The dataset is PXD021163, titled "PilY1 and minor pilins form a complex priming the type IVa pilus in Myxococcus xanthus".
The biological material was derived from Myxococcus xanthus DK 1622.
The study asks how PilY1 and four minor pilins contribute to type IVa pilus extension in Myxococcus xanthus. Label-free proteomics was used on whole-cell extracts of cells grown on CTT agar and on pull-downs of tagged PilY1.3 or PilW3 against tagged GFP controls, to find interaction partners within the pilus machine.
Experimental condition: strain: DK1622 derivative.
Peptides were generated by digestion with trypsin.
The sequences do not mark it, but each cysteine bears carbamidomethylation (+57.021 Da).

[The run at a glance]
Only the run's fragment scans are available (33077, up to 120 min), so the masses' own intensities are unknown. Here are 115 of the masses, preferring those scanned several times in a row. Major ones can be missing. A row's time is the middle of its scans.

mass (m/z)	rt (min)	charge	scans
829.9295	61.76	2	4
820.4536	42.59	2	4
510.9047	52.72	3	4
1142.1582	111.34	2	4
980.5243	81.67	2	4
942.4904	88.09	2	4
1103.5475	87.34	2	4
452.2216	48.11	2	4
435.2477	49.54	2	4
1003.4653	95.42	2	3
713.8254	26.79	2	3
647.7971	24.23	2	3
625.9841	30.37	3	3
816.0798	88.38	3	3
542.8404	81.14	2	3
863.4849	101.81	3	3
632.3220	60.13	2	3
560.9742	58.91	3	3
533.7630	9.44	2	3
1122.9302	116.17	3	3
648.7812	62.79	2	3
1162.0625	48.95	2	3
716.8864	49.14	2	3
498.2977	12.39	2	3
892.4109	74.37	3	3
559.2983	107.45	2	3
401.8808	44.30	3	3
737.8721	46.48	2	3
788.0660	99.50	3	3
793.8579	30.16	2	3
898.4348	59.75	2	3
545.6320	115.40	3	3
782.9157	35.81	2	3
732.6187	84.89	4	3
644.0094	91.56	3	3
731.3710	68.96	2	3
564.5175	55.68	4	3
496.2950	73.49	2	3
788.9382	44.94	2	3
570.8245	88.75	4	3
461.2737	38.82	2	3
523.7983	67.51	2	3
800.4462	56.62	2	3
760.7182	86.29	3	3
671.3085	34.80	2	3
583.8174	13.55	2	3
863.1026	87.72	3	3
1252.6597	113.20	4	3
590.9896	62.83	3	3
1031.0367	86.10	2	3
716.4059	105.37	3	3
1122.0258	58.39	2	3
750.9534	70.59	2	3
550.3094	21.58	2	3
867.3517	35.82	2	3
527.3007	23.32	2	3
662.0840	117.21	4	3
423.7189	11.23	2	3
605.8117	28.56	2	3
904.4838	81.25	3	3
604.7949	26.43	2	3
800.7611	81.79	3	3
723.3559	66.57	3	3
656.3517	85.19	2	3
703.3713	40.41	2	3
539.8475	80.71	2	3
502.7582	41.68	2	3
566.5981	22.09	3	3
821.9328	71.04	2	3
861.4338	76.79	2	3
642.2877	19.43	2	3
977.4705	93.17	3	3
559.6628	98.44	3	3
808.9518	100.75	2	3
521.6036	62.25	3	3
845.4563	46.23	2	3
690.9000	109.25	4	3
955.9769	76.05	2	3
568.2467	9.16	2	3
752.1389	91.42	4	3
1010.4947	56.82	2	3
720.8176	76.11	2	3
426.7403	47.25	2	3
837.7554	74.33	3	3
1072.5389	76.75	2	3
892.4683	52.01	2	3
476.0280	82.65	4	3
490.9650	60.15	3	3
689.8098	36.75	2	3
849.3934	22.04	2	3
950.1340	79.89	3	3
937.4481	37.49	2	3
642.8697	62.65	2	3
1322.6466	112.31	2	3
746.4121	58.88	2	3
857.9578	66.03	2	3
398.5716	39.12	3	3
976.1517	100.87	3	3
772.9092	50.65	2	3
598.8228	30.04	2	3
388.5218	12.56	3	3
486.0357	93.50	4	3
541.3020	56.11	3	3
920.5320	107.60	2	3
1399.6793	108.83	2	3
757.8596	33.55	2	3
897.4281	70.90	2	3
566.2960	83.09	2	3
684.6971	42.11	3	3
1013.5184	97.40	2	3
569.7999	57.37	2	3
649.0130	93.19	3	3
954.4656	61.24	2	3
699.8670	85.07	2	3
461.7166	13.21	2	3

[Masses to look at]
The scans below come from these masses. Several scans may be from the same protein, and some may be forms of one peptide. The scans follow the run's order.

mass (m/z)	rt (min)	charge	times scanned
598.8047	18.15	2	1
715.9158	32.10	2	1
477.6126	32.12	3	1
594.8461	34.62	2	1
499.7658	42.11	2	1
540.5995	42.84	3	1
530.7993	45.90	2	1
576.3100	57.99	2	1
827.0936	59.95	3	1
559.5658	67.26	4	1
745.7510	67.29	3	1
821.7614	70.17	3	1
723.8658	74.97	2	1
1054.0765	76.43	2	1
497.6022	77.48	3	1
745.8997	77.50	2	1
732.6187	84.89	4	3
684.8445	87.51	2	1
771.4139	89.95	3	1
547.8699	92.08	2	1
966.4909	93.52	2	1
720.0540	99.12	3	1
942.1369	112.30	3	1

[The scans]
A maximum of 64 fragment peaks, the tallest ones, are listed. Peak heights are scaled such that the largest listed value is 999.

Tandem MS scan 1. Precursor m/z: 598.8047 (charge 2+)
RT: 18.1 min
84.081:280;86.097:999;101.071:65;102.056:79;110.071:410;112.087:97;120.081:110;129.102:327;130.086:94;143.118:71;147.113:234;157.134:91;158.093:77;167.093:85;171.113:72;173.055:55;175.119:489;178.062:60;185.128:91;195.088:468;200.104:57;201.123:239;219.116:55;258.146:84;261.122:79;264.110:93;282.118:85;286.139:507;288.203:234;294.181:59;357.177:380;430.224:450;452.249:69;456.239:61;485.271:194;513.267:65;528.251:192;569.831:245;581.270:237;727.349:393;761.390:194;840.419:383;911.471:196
Labelled peaks: imm L/I (86.097); imm Q (101.071); imm E (102.056); imm H (110.071); imm R-NH3 (112.087); int. IA-CO (157.134); y1-NH3 (158.093); b2 (173.055); y1 (175.119); int. IA (185.128); int. QA (200.104); a3 (258.146); b3 (286.139); b4 (357.177); b5-H2O (452.249); y8++ (456.239); y4 (528.251); y5-H2O (581.270); y6 (727.349); y8 (911.471)
First choice: GDIALQAEHSR
Confidence in the match: 0.99
Next best: n/a

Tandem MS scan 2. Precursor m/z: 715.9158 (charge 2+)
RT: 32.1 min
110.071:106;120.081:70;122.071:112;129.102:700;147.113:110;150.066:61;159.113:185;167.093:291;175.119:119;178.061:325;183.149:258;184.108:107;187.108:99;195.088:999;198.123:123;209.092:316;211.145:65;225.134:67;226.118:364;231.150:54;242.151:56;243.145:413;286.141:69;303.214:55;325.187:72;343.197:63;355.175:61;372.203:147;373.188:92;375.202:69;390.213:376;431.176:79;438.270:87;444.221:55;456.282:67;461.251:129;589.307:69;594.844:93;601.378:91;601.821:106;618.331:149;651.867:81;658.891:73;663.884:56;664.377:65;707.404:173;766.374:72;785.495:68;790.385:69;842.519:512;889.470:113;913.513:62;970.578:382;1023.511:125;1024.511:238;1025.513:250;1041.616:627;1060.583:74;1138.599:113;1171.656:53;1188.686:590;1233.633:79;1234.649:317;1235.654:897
Labelled peaks: imm F (120.081); y1-H2O (129.102); y1 (147.113); b2-H2O (225.134); b2-NH3 (226.118); int. GAL (242.151); b2 (243.145); y2 (303.214); b3-H2O (372.203); b3-NH3 (373.188); b3 (390.213); b4-NH3 (444.221); b4 (461.251); b5 (589.307); y11++ (594.844); y5 (601.378); y12++ (658.891); precursor-NH3++ (707.404); y7 (785.495); y8 (842.519); y9 (970.578); y10 (1041.616); y11-NH3 (1171.656); y11 (1188.686)
First choice: NKFAQGALANLRK
Confidence in the match: 0.99
Next best: n/a

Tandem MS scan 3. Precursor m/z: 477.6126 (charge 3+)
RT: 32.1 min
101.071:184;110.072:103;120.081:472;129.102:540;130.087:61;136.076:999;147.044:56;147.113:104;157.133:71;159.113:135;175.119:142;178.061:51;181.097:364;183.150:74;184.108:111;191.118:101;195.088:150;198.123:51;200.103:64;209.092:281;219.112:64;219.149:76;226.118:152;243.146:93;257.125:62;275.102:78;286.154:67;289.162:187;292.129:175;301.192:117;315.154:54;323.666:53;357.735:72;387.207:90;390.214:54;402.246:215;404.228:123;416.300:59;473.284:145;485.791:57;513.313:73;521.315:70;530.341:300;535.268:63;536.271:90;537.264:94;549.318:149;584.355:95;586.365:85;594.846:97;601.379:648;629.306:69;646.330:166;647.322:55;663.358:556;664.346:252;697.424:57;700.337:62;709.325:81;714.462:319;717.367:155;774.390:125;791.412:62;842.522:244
The same neutral mass as scan 2, in a different charge state and at about the same time. Recurring here: scan 2's b2, b3, y1, y5, y8 and y11++.
Labelled peaks: imm Q (101.071); imm F (120.081); y1-H2O (129.102); y1-NH3 (130.087); y1 (147.113); b2-NH3 (226.118); b2 (243.146); int. AQG (257.125); b5-H2O++ (286.154); y5++ (301.192); b6-NH3++ (315.154); b6++ (323.666); y6++ (357.735); b3 (390.214); y3 (416.300); y9++ (485.791); y4-NH3 (513.313); y10++ (521.315); y4 (530.341); y5-NH3 (584.355); y11++ (594.846); y5 (601.379); b6-NH3 (629.306); b6 (646.330); b7-NH3 (700.337); y6 (714.462); b7 (717.367); y8 (842.522)
First choice: NKFAQGALANLRK
Confidence in the match: 0.99
Next best: n/a
Likely interfering peptide: YQNFIGGR (2+), giving y1 (175.119); y3 (289.162); b2 (292.129); y4 (402.246); y5 (549.318); y6 (663.358); y7 (791.412)

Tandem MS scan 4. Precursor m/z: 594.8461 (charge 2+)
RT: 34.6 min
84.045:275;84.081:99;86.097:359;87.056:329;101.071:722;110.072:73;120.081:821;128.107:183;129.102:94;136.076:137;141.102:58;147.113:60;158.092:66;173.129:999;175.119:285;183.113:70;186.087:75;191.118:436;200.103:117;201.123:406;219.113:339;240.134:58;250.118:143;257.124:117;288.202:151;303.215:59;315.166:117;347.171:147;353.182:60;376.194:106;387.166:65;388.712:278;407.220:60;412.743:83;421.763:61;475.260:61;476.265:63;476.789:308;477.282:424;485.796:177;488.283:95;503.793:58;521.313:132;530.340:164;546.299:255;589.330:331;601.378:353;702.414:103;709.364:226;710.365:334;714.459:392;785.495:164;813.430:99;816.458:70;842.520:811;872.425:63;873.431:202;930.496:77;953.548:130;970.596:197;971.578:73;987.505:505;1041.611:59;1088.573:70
Against scan 3, this peptide measures about 242.14 Da lighter. Shared peaks include scan 3's y1, y4, y5, y6, y8, y9++ and y10++.
Labelled peaks: imm Q-NH3 (84.045); imm K-NH3 (84.081); imm L/I (86.097); imm N (87.056); imm Q (101.071); imm F (120.081); y1-H2O (129.102); y1 (147.113); a2 (191.118); b2 (219.113); int. AQG (257.124); y2 (303.215); b3 (347.171); b4-NH3 (387.166); y8++ (421.763); y9-NH3++ (477.282); y9++ (485.796); y10++ (521.313); y4 (530.340); y5 (601.378); y6 (714.459); y7 (785.495); y8 (842.520); y9-NH3 (953.548); y10 (1041.611)
First choice: FAQGALANLRK
Confidence in the match: 0.99
Next best: n/a
Likely interfering peptide: VTGGGNITAEIR (2+), giving y1 (175.119); b2 (201.123); y2 (288.202); b4 (315.166); y4 (488.283); y5 (589.330); y6 (702.414); y7 (816.458); y9 (930.496); y11 (1088.573)

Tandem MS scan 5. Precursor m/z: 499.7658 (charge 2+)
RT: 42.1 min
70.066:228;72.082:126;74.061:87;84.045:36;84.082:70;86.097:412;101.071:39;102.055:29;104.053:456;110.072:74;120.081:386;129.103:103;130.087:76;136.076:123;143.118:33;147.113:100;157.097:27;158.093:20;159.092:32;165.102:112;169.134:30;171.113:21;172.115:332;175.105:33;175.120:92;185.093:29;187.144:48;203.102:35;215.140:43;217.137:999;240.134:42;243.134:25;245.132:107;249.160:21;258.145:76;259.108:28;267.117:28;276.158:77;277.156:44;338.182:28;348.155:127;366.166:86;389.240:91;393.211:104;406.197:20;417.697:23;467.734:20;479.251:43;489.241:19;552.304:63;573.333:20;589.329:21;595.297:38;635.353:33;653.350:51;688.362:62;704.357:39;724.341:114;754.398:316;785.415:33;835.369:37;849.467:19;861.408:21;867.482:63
Labelled peaks: imm T (74.061); imm E-H2O (84.045); imm K-NH3 (84.082); imm L/I (86.097); imm E (102.055); imm M (104.053); y1-H2O (129.103); y1-NH3 (130.087); imm Y (136.076); y1 (147.113); int. TT-H2O (185.093); int. IT-CO (187.144); int. TT (203.102); int. IT (215.140); a2 (217.137); int. LE (243.134); b2 (245.132); int. YL-CO (249.160); y2-H2O (258.145); y2 (276.158); int. YL (277.156); int. TTY-H2O (348.155); int. TTY (366.166); y3 (389.240); int. YLE (406.197); int. ITTY (479.251); y4 (552.304); y5 (653.350); y6 (754.398); y7-H2O (849.467); y7 (867.482)
First choice: MITTYLEK
Confidence in the match: 0.99
Next best: n/a

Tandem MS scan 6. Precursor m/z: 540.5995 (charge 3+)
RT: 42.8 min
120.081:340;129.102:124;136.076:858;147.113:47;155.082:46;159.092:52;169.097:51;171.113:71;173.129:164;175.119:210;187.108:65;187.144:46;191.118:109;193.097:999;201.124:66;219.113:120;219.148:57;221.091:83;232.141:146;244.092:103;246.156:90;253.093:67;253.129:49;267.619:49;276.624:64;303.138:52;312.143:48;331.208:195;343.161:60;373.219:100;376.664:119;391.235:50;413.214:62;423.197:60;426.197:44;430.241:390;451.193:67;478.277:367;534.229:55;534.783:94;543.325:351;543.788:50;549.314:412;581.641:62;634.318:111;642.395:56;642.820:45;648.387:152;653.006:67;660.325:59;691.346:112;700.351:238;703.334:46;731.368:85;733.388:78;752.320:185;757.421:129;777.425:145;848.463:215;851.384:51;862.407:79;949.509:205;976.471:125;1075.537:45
Labelled peaks: imm F (120.081); imm Y (136.076); int. VA (171.113); y1 (175.119); int. AF-CO (191.118); a2 (193.097); int. AF (219.113); b2 (221.091); y2 (232.141); int. DH (253.093); y3 (331.208); int. PTDH (451.193); y4 (478.277); y10-H2O++ (534.783); y10++ (543.788); y5 (549.314); y12-H2O++ (642.820); y6 (648.387); y13-H2O++ (691.346); y13++ (700.351); y7 (777.425); y8 (848.463); y9 (949.509)
First choice: GYPTDHTAEVAFVGR
Confidence in the match: 0.99
Next best: n/a

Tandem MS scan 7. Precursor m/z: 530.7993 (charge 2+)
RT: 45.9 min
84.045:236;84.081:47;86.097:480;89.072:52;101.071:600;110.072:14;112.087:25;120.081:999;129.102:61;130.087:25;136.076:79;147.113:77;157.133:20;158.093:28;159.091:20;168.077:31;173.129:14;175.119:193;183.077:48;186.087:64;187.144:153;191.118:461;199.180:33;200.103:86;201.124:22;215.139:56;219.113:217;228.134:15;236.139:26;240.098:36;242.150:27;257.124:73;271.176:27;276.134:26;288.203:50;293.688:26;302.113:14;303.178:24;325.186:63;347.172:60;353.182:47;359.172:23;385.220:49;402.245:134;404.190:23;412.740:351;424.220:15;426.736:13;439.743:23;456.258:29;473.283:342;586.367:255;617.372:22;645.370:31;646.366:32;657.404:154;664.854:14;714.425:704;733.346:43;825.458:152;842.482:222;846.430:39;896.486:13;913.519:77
Compared with scan 4, the neutral mass is about 128.09 Da lighter. Shared peaks include scan 4's b2 and b3. Shifted by that mass: scan 4's y2 to 175.119 (y1 here), y4 to 402.245 (y3 here), y5 to 473.283 (y4 here), y6 to 586.367 (y5 here), y7 to 657.404 (y6 here).
Labelled peaks: imm Q-NH3 (84.045); imm L/I (86.097); imm Q (101.071); imm R-NH3 (112.087); imm F (120.081); y1-NH3 (158.093); y1 (175.119); int. QG (186.087); a2 (191.118); int. AQ (200.103); b2 (219.113); int. NL (228.134); int. GAL (242.150); int. AQG (257.124); y2-NH3 (271.176); y2 (288.203); y5++ (293.688); b3 (347.172); y3-NH3 (385.220); y3 (402.245); b4 (404.190); y4-NH3 (456.258); y4 (473.283); y5 (586.367); y6 (657.404); y7 (714.425); y8-NH3 (825.458); y8 (842.482); y9-NH3 (896.486); y9 (913.519)
First choice: FAQGALANLR
Confidence in the match: 0.99
Next best: n/a

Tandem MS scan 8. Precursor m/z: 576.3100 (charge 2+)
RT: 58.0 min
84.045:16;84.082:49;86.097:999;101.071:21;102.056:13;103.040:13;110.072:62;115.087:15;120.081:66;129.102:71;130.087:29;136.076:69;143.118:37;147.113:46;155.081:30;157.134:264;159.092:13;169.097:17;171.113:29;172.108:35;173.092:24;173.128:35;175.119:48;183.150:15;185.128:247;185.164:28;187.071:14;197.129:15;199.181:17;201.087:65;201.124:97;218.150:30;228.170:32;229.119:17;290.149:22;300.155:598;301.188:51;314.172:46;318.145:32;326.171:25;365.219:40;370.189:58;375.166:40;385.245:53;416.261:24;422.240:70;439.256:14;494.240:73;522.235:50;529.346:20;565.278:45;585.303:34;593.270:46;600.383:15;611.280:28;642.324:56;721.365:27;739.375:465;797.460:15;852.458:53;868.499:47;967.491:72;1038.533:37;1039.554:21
Labelled peaks: imm K-NH3 (84.082); imm L/I (86.097); imm F (120.081); y1-H2O (129.102); y1-NH3 (130.087); imm Y (136.076); y1 (147.113); int. PG (155.081); a2 (157.134); b2 (185.128); int. AD (187.071); y2-NH3 (201.124); y2 (218.150); int. DL (229.119); b3 (300.155); int. PGY (318.145); int. DLP (326.171); y3 (365.219); y7++ (370.189); int. PGYG (375.166); y4 (422.240); int. PGYGF (522.235); y5 (585.303); int. PGYGFA (593.270); y6 (642.324); y7 (739.375); y8 (852.458); y9 (967.491); y10 (1038.533)
First choice: LADLPGYGFAK
Confidence in the match: 0.99
Next best: n/a

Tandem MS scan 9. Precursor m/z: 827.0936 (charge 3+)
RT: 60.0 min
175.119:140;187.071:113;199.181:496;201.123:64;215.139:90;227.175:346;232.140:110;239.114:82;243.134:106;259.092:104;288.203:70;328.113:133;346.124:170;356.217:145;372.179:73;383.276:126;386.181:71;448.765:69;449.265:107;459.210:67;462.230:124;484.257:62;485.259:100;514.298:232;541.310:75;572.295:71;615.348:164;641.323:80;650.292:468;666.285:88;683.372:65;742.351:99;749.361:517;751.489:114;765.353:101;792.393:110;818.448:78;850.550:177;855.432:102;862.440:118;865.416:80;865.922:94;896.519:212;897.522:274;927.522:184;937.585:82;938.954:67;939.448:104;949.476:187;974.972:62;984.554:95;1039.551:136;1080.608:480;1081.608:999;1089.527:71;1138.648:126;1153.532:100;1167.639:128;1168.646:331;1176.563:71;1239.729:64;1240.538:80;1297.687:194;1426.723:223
Labelled peaks: y1 (175.119); a2 (199.181); b2 (227.175); y2 (232.140); b3 (383.276); y4 (462.230); y6 (650.292); b14-H2O++ (683.372); y7 (749.361); b7 (751.489); b8 (850.550); y8 (862.440); b9 (937.585); y9 (949.476); b11 (1138.648); y11 (1153.532); y12-CH4SO (1176.563)
First choice: LIRPGTIVSSNTSGM(ox)SIVGMTEGR
Confidence in the match: 0.99
Next best: n/a
Likely interfering peptide: LIEESPSPALTPELR (2+), giving y2 (288.203); b3 (356.217); b4 (485.259); y4 (514.298); b5 (572.295); y5 (615.348); y8 (896.519); y10 (1080.608); y11 (1167.639)

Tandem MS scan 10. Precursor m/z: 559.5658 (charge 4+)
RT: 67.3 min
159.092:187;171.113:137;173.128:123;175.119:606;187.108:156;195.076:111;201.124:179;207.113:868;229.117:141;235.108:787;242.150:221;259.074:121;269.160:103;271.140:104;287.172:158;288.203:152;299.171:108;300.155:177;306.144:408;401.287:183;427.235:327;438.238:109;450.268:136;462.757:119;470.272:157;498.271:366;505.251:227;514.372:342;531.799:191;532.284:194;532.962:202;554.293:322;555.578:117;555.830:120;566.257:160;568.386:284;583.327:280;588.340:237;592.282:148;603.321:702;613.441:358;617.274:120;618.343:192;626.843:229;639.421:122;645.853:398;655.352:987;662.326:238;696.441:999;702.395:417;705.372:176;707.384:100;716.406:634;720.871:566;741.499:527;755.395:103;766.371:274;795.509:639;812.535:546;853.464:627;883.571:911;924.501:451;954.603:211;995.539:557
Labelled peaks: int. VA (171.113); y1 (175.119); int. LGA (242.150); int. LAN (299.171); y8++ (427.235); y9++ (462.757); y10++ (498.271); y5 (532.284); b6 (568.386); y12++ (583.327); y6 (603.321); y13++ (626.843); b7 (639.421); y14++ (655.352); b8 (696.441); y7 (716.406); y15++ (720.871); b9 (795.509); y8 (853.464); y9 (924.501); y10 (995.539)
First choice: KVAVLGAGVMGSGIAAHLANSGVR
Confidence in the match: 0.99
Next best: n/a
Likely interfering peptide: YAAAQVLLLR (2+), giving b2 (235.108); y2 (288.203); b3 (306.144); y3 (401.287); y4 (514.372); y5 (613.441); y6 (741.499); y7 (812.535); y8 (883.571); y9 (954.603)

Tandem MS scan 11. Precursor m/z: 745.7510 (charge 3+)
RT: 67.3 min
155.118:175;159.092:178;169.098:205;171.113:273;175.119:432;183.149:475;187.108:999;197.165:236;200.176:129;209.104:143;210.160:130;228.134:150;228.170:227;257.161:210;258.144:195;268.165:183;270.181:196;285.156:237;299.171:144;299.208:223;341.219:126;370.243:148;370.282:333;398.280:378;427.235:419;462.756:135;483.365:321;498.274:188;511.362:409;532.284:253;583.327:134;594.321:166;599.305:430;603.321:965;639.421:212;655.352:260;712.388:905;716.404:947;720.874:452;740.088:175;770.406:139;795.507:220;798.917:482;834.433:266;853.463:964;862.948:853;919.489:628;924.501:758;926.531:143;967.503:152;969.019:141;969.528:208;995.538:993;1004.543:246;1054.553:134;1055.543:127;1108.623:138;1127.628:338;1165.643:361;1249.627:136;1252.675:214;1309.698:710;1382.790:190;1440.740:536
Same neutral mass as scan 10, in a different charge state and at about the same time. Shared peaks include scan 10's y8++, y9, y9++, y10, y10++, y12++, y14++ and y15++.
Labelled peaks: int. VA (171.113); y1 (175.119); a2 (200.176); int. AH (209.104); b2-H2O (210.160); int. AGV (228.134); b2 (228.170); y2-NH3 (257.161); int. SGI (258.144); int. VAV (270.181); int. GAGV (285.156); int. LAN (299.171); b3 (299.208); int. AVLG (341.219); a4 (370.282); b4 (398.280); y8++ (427.235); y9++ (462.756); a5 (483.365); y10++ (498.274); b5 (511.362); y5 (532.284); y12++ (583.327); y6 (603.321); b7 (639.421); y14++ (655.352); y7 (716.404); y15++ (720.874); y16++ (770.406); b9 (795.507); y17++ (798.917); y18++ (834.433); y8 (853.463); y19++ (862.948); y20++ (919.489); y9 (924.501); y21++ (969.019); y21++ isotope (969.528); y10 (995.538); y22++ (1004.543); y11 (1108.623); b13 (1127.628); y12 (1165.643); y13 (1252.675); y14 (1309.698); b16 (1382.790); y15 (1440.740)
First choice: KVAVLGAGVMGSGIAAHLANSGVR
Confidence in the match: 0.99
Next best: n/a

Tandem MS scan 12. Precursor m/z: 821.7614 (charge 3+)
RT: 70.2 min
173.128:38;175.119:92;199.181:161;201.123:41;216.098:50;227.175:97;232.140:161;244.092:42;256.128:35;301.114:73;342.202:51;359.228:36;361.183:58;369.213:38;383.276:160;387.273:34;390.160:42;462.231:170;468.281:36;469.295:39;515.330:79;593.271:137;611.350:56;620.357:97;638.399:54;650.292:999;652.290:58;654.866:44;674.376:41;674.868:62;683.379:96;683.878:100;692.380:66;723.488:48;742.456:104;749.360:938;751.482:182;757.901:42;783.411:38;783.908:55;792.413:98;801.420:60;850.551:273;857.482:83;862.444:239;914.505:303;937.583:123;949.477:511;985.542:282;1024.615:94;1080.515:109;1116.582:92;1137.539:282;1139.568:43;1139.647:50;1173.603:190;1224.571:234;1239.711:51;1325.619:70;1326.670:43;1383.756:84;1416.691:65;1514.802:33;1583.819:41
Relative to scan 9, this peptide measures about 16.00 Da lighter. The peaks in common include that scan's b9, y1, y2, y4, y6, y7, y8 and y9. Shifted by that mass: that scan's y11 to 1137.539.
Labelled peaks: int. SI-CO (173.128); y1 (175.119); a2 (199.181); int. SI (201.123); int. NT (216.098); b2 (227.175); y2 (232.140); int. PGT (256.128); y3 (361.183); int. PGTI (369.213); b3 (383.276); int. SSNT (390.160); y4 (462.231); int. PGTIV (468.281); b9++ (469.295); y5 (593.271); b12-H2O++ (611.350); b12++ (620.357); b6 (638.399); y6 (650.292); b13-H2O++ (654.866); b14-H2O++ (683.379); b14-H2O++ isotope (683.878); b14++ (692.380); a7 (723.488); y7 (749.360); b7 (751.482); b15++ (757.901); b16-H2O++ (792.413); b16++ (801.420); b8 (850.551); y8 (862.444); b9 (937.583); y9 (949.477); b10 (1024.615); y10 (1080.515); b22++ (1116.582); y11 (1137.539); y12 (1224.571); b12 (1239.711); y13 (1325.619); b14 (1383.756); b15 (1514.802); b16-H2O (1583.819)
First choice: LIRPGTIVSSNTSGMSIVGMTEGR
Confidence in the match: 0.99
Next best: n/a
Likely interfering peptide: LLDQGMAGDNIGALVR (2+), giving b3 (342.202); y3 (387.273); y5 (515.330); y7 (742.456); y8 (857.482); y9 (914.505); y10 (985.542); y12 (1173.603); y14 (1416.691)

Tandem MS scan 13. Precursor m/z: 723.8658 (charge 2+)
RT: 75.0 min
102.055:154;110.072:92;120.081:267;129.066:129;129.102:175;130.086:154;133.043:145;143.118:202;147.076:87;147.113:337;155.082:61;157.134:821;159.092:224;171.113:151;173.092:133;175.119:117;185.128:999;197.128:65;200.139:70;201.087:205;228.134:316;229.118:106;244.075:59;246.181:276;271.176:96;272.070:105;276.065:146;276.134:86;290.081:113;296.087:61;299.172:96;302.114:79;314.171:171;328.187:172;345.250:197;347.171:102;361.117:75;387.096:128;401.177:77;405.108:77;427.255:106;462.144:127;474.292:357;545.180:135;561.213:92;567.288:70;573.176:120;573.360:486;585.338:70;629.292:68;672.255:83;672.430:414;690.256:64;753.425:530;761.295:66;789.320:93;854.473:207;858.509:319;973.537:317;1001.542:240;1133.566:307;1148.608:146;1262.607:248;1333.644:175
Labelled peaks: imm E (102.055); y1-H2O (129.102); y1-NH3 (130.086); imm C(cam) (133.043); y1 (147.113); a2 (157.134); imm W (159.092); int. AE-CO (173.092); b2 (185.128); int. AE (201.087); int. VE (229.118); y2 (246.181); int. EC-H2O (272.070); int. CD (276.065); int. EC (290.081); int. DW (302.114); b3 (314.171); int. VVE (328.187); y3 (345.250); int. AEC (361.117); int. ECD-H2O (387.096); int. ECD (405.108); int. VVEV (427.255); int. CDW (462.144); y4 (474.292); int. CDWV (561.213); y9++ (567.288); y5 (573.360); y6 (672.430); y7 (858.509); y8 (973.537); y9 (1133.566); y10 (1262.607); y11 (1333.644)
First choice: IAECDWVVEVVK
Confidence in the match: 0.99
Next best: n/a

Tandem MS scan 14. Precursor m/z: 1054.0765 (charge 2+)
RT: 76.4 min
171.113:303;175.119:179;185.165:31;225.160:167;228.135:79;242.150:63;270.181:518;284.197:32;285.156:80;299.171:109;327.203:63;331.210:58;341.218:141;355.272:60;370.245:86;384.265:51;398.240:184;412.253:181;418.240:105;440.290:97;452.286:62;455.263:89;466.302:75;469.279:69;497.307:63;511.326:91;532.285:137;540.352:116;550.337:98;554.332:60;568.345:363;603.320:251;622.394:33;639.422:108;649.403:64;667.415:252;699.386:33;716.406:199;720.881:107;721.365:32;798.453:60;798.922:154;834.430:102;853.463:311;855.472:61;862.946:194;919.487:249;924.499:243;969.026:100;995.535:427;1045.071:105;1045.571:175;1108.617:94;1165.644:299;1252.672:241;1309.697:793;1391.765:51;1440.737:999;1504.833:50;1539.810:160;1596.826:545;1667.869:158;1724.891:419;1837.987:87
Against scan 11, this peptide measures about 128.09 Da lighter. The peaks in common include that scan's y14, y15, y15++, y17++, y18++, y19++, y20++ and y21++. Shifted by that mass: scan 11's b3 to 171.113 (b2 here), b4 to 270.181 (b3 here), b7 to 511.326 (b6 here), b9 to 667.415 (b8 here).
Labelled peaks: b2 (171.113); y1 (175.119); int. AGV (228.135); int. LGA (242.150); b3 (270.181); int. AVL (284.197); int. GAGV (285.156); int. LAN (299.171); y3 (331.210); int. AVLG (341.218); y4 (418.240); b5 (440.290); b6 (511.326); y5 (532.285); a7 (540.352); b7-H2O (550.337); b7 (568.345); y6 (603.320); a8 (639.422); b8-H2O (649.403); b8 (667.415); y7-NH3 (699.386); y7 (716.406); y15++ (720.881); b9 (798.453); y17++ (798.922); y18++ (834.430); y8 (853.463); b10 (855.472); y19++ (862.946); y20++ (919.487); y9 (924.499); y21++ (969.026); y10 (995.535); precursor-H2O++ (1045.071); precursor-NH3++ (1045.571); y11 (1108.617); y12 (1165.644); y13 (1252.672); y14 (1309.697); b16 (1391.765); y15 (1440.737); b17 (1504.833); y16 (1539.810); y17 (1596.826); y18 (1667.869); y19 (1724.891); y20 (1837.987)
First choice: VAVLGAGVMGSGIAAHLANSGVR
Confidence in the match: 0.99
Next best: n/a

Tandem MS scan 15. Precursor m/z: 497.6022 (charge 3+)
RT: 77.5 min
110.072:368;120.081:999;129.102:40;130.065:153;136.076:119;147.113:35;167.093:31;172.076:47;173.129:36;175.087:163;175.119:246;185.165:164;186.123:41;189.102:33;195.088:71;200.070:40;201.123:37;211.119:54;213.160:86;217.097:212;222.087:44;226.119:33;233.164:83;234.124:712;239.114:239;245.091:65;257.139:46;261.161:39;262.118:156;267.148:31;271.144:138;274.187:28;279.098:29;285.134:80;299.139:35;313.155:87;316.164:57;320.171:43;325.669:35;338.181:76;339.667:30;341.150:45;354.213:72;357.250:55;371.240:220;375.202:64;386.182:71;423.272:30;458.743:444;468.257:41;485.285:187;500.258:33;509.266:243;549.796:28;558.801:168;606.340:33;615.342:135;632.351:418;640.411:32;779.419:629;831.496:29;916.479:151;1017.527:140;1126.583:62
Labelled peaks: imm H (110.072); imm F (120.081); int. VT-CO (173.129); y1 (175.119); int. LV-CO (185.165); y3++ (186.123); int. VT (201.123); int. TH-CO (211.119); int. LV (213.160); int. FL-CO (233.164); a2 (234.124); int. TH (239.114); b2-NH3 (245.091); int. HF-CO (257.139); int. FL (261.161); b2 (262.118); y2 (274.187); int. HF (285.134); int. VTH-H2O (320.171); int. VTH (338.181); y3-NH3 (354.213); y3 (371.240); b3 (375.202); int. THF (386.182); y7++ (458.743); y4-NH3 (468.257); y4 (485.285); y8-H2O++ (500.258); y8++ (509.266); y9-H2O++ (549.796); y9++ (558.801); y10-H2O++ (606.340); y10++ (615.342); y5 (632.351); y6 (779.419); y7 (916.479); y8 (1017.527)
First choice: NFLVTHFFNPVR
Confidence in the match: 0.99
Next best: n/a

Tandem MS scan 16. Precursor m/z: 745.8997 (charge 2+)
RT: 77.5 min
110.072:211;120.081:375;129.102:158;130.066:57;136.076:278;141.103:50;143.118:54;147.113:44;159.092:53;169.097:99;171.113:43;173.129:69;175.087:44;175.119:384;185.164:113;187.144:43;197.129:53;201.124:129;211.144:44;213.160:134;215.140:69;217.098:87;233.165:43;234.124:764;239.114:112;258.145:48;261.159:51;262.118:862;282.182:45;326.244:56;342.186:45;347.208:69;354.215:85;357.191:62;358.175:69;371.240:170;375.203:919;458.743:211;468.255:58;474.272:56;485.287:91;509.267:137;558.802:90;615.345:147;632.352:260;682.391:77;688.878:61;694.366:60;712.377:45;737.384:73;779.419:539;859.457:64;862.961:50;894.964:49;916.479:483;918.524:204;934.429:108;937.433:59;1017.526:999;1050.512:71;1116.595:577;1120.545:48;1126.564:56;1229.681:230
The same neutral mass as scan 15, in a different charge state and at about the same time. Shared peaks include scan 15's y5, y6, y7, y7++, y8, y8++, y9++ and y10++.
Labelled peaks: imm H (110.072); imm F (120.081); int. VT-CO (173.129); y1 (175.119); int. LV-CO (185.164); int. PV (197.129); int. VT (201.124); int. LV (213.160); int. FL-CO (233.165); a2 (234.124); int. TH (239.114); int. FL (261.159); b2 (262.118); a3 (347.208); y3-NH3 (354.215); b3-H2O (357.191); b3-NH3 (358.175); y3 (371.240); b3 (375.203); y7++ (458.743); y4-NH3 (468.255); b4 (474.272); y4 (485.287); y8++ (509.267); y9++ (558.802); y10++ (615.345); y5 (632.352); y11++ (688.878); b6-H2O (694.366); b6 (712.377); precursor-NH3++ (737.384); y6 (779.419); y7 (916.479); y8 (1017.526); y9 (1116.595); y10 (1229.681)
First choice: NFLVTHFFNPVR
Confidence in the match: 0.99
Next best: n/a

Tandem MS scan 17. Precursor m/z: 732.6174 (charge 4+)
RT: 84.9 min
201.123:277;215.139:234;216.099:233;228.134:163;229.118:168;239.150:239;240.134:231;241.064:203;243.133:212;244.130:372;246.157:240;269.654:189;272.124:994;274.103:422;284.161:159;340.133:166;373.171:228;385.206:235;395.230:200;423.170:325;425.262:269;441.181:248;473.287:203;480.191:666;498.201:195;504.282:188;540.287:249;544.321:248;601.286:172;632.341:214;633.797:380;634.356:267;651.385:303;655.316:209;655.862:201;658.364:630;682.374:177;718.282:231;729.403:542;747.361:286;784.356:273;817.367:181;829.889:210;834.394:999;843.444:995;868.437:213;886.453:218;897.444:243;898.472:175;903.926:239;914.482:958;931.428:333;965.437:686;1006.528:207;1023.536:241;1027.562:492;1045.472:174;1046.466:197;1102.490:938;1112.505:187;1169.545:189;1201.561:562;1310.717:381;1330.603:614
Labelled peaks: b2-H2O (239.150); b2-NH3 (240.134); int. VSG (244.130); b5++ (269.654); int. SGE (274.103); int. VSGE (373.171); int. PSPI (395.230); y3 (425.262); y4 (540.287); y10++ (601.286); b6-NH3 (634.356); b6 (651.385); y5 (655.316); y6 (784.356); y14++ (829.889); y7 (931.428); b10-NH3 (1006.528); b10 (1023.536); y8 (1045.472); y8 isotope (1046.466); y9 (1102.490); y10 (1201.561); y11 (1330.603)
First choice: QKPSPIVSGEVFTNIEVGNFEDDLHR
Confidence in the match: 0.99
Next best: n/a

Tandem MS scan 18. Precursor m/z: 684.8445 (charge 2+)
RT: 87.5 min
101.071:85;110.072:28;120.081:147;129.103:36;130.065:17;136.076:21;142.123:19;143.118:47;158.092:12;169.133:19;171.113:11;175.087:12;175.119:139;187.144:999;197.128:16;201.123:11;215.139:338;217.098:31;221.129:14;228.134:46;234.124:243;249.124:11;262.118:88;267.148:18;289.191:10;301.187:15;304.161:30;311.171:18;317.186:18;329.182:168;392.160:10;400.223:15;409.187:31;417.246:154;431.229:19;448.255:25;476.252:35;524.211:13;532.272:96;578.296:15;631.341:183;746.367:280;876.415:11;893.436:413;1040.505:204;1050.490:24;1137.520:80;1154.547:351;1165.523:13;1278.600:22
Labelled peaks: imm F (120.081); y1-NH3 (158.092); y1 (175.119); a2 (187.144); b2-H2O (197.128); b2 (215.139); int. LN (228.134); int. NF-CO (234.124); int. NF (262.118); a3 (301.187); y2 (304.161); b3-H2O (311.171); b3 (329.182); y3-NH3 (400.223); int. NFF (409.187); y3 (417.246); a4 (448.255); b4 (476.252); int. NFFD (524.211); y4 (532.272); y5 (631.341); y6 (746.367); y7-NH3 (876.415); y7 (893.436); y8 (1040.505); y9-NH3 (1137.520); y9 (1154.547)
First choice: TLNFFDVDLER
Confidence in the match: 0.99
Next best: n/a

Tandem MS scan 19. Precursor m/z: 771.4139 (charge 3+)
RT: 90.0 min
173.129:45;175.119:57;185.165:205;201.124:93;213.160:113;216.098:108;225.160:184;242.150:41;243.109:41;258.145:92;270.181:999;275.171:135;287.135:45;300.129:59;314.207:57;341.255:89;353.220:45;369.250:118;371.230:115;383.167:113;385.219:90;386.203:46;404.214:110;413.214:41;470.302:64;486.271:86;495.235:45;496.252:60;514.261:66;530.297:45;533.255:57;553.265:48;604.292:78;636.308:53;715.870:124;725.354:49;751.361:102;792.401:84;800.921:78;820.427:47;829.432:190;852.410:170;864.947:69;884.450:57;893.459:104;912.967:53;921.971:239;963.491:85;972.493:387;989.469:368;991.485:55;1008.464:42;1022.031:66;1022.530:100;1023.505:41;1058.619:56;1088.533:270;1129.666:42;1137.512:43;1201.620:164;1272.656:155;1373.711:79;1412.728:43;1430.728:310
Labelled peaks: int. VL-CO (185.165); y2-NH3 (201.124); int. VL (213.160); int. TGG (216.098); int. GGAG (243.109); y3-NH3 (258.145); b3 (270.181); y3 (275.171); int. TGGA (287.135); int. LVT (314.207); a4 (341.255); b4 (369.250); int. LVTG (371.230); y4-H2O (386.203); y4 (404.214); b5 (470.302); y9++ (495.235); y5 (533.255); y6 (604.292); y14++ (715.870); y7 (751.361); y16-NH3++ (792.401); y16++ (800.921); y17-H2O++ (820.427); y17++ (829.432); y8 (852.410); y18++ (864.947); y19-H2O++ (884.450); y19++ (893.459); y20-H2O++ (912.967); y20++ (921.971); y21-H2O++ (963.491); y21++ (972.493); y9 (989.469); y22++ (1022.031); y22++ isotope (1022.530); y10 (1088.533); y11 (1201.620); y12 (1272.656); y13 (1373.711); y14-H2O (1412.728); y14 (1430.728)
First choice: GVLVTGGAGGIGTALVHTFAEEGAK
Confidence in the match: 0.99
Next best: n/a

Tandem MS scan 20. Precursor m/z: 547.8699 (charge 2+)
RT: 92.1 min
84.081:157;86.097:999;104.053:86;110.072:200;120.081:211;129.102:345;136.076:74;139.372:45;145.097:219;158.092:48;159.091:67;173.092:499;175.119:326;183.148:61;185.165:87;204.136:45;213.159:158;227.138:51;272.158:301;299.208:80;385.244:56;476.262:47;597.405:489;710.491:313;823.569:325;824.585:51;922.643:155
Labelled peaks: imm L/I (86.097); a2 (145.097); y1-NH3 (158.092); b2 (173.092); y1 (175.119); int. VI-CO (185.165); int. VI (213.159); b3 (272.158); y5++ (299.208); b4 (385.244); y5 (597.405); y6 (710.491); y7 (823.569); y8 (922.643)
First choice: TAVILPLLVR
Confidence in the match: 0.99
Next best: n/a

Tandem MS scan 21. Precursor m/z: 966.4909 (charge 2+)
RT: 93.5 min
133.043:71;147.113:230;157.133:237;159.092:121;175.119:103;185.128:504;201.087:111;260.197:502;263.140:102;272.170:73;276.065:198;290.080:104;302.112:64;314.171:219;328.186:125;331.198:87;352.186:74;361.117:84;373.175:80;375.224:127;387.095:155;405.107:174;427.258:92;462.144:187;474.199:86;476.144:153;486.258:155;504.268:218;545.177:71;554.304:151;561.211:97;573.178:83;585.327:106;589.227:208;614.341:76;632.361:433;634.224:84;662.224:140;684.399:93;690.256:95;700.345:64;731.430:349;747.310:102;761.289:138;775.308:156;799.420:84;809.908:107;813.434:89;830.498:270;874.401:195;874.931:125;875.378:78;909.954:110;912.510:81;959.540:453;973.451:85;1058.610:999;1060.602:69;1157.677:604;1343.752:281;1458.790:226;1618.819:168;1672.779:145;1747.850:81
Relative to scan 13, the neutral mass is about 485.25 Da heavier. The peaks in common include scan 13's b2, b3 and y1. Moved by the same mass: scan 13's y2 to 731.430 (y6 here), y3 to 830.498 (y7 here), y4 to 959.540 (y8 here), y5 to 1058.610 (y9 here), y6 to 1157.677 (y10 here).
Labelled peaks: imm C(cam) (133.043); y1 (147.113); a2 (157.133); imm W (159.092); b2 (185.128); int. AE (201.087); y2 (260.197); int. CD (276.065); int. EC (290.080); int. DW (302.112); b3 (314.171); int. VVE (328.186); int. AEC (361.117); int. KED (373.175); y3 (375.224); int. ECD-H2O (387.095); int. ECD (405.107); int. VVEV (427.258); int. CDW (462.144); b4 (474.199); int. AECD (476.144); y4-H2O (486.258); y4 (504.268); int. CDWV (561.211); b5 (589.227); y5 (632.361); y6 (731.430); a6 (747.310); b6 (775.308); y13++ (809.908); y7 (830.498); y15++ (909.954); y8 (959.540); b8 (973.451); y9 (1058.610); y10 (1157.677); y11 (1343.752); y12 (1458.790); y13 (1618.819); b14 (1672.779); y14 (1747.850)
First choice: IAECDWVVEVVKEDLK
Confidence in the match: 0.99
Next best: n/a

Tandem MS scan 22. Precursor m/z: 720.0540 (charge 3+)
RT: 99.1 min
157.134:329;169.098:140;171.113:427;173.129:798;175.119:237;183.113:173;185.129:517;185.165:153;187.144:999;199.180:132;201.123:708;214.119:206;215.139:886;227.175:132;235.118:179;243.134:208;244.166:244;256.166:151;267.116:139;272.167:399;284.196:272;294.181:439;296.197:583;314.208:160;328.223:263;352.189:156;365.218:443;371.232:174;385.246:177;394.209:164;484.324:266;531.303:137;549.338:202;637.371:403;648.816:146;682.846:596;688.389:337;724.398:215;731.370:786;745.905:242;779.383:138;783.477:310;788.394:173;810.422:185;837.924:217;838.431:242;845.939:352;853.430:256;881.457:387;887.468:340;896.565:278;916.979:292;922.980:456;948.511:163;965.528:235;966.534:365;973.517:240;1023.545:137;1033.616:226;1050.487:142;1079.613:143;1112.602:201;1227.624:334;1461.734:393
Labelled peaks: a2 (173.129); y3++ (183.113); b2 (201.123); int. AIA (256.166); y2 (294.181); b3-H2O (296.197); b3 (314.208); y3 (365.218); int. SIAV (371.232); b4 (385.246); y5 (549.338); y12++ (682.846); y13++ (731.370); y14-H2O++ (779.383); y14++ (788.394); y15++ (837.924); y15++ isotope (838.431); y16++ (887.468); y17++ (922.980); y9-NH3 (948.511); y9 (965.528); y10 (1112.602); y11 (1227.624); y13 (1461.734)
First choice: LSIAVVNPHDFSTLDAIAFK
Confidence in the match: 0.99
Next best: n/a
Likely interfering peptide: VALVNDGPVTLLLESPGPAAPK (3+), giving b2 (171.113); y2 (244.166); b3 (284.196); y7 (637.371); y8 (724.398); b11 (1079.613)

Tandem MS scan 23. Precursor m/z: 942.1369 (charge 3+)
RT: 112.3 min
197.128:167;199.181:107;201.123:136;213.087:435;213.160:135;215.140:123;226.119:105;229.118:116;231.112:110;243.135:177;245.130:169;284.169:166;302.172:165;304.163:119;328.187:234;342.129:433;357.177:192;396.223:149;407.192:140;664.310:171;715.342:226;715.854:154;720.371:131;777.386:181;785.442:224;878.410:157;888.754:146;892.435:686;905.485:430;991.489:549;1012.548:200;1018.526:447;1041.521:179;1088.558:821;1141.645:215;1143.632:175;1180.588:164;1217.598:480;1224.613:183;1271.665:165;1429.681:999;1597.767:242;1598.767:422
Labelled peaks: int. PV (197.128); a2 (201.123); int. PD (213.087); int. VL (213.160); b2 (229.118); b3 (328.187); int. PDE (342.129); y12++ (715.342); y7 (892.435); y9 (1088.558); y10 (1217.598); y12 (1429.681); y14 (1597.767); y14 isotope (1598.767)
First choice: LDVLVCNAGVWPAPDEPVWEMSLAR
Confidence in the match: 0.90
Next best: n/a

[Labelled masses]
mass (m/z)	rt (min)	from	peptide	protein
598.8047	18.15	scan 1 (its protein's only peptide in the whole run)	GDIALQAEHSR	Cyclic nucleotide-binding domain protein (Q1CWR8) (rests on one peptide)
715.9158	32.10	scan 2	NKFAQGALANLRK	3-hydroxyacyl-CoA dehydrogenase (Q1D233)
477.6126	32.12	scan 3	NKFAQGALANLRK	3-hydroxyacyl-CoA dehydrogenase (Q1D233)
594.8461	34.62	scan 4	FAQGALANLRK	3-hydroxyacyl-CoA dehydrogenase (Q1D233)
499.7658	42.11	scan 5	MITTYLEK	engB
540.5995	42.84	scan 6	GYPTDHTAEVAFVGR	engB
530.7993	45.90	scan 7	FAQGALANLR	3-hydroxyacyl-CoA dehydrogenase (Q1D233)
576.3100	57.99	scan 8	LADLPGYGFAK	engB
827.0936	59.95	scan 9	LIRPGTIVSSNTSGM(ox)SIVGMTEGR	3-hydroxyacyl-CoA dehydrogenase (Q1D233)
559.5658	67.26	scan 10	KVAVLGAGVMGSGIAAHLANSGVR	3-hydroxyacyl-CoA dehydrogenase (Q1D233)
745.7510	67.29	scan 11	KVAVLGAGVMGSGIAAHLANSGVR	3-hydroxyacyl-CoA dehydrogenase (Q1D233)
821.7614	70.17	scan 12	LIRPGTIVSSNTSGMSIVGMTEGR	3-hydroxyacyl-CoA dehydrogenase (Q1D233)
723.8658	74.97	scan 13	IAECDWVVEVVK	3-hydroxyacyl-CoA dehydrogenase (Q1D233)
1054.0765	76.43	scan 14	VAVLGAGVMGSGIAAHLANSGVR	3-hydroxyacyl-CoA dehydrogenase (Q1D233)
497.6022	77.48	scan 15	NFLVTHFFNPVR	3-hydroxyacyl-CoA dehydrogenase (Q1D233)
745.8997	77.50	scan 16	NFLVTHFFNPVR	3-hydroxyacyl-CoA dehydrogenase (Q1D233)
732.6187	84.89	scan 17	QKPSPIVSGEVFTNIEVGNFEDDLHR	3-hydroxyacyl-CoA dehydrogenase (Q1D233)
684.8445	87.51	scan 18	TLNFFDVDLER	engB
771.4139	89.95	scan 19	GVLVTGGAGGIGTALVHTFAEEGAK	NAD dependent epimerase/dehydratase family protein (Q1D480)
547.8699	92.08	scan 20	TAVILPLLVR	General secretory system II protein E, N-terminal domain protein (Q1D416)
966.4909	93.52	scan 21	IAECDWVVEVVKEDLK	3-hydroxyacyl-CoA dehydrogenase (Q1D233)
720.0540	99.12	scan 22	LSIAVVNPHDFSTLDAIAFK	General secretory system II protein E, N-terminal domain protein (Q1D416)
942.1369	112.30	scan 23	LDVLVCNAGVWPAPDEPVWEMSLAR	NAD dependent epimerase/dehydratase family protein (Q1D480)

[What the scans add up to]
- Scans 2, 3, 4, 7, 9, 10, 11, 12, 13, 14, 15, 16, 17 and 21: 10 peptides of 3-hydroxyacyl-CoA dehydrogenase (MXAN_5136, Q1D233). These scans cover residues 7-30, 54-108, 120-143 and 150-161 of its 792 residues.
- Scans 5, 6, 8 and 18: 4 peptides of Probable GTP-binding protein EngB (engB, Q1D7Z0). These scans cover residues 18-32, 62-72, 81-91 and 103-110 of its 206 residues.
- Scans 19 and 23: 2 peptides of NAD dependent epimerase/dehydratase family protein (MXAN_4370, Q1D480). These scans cover residues 9-33 and 81-105 of its 258 residues.
- Scans 20 and 22: 2 peptides of General secretory system II protein E, N-terminal domain protein (MXAN_4436, Q1D416). These scans cover residues 94-113 and 377-386 of its 431 residues.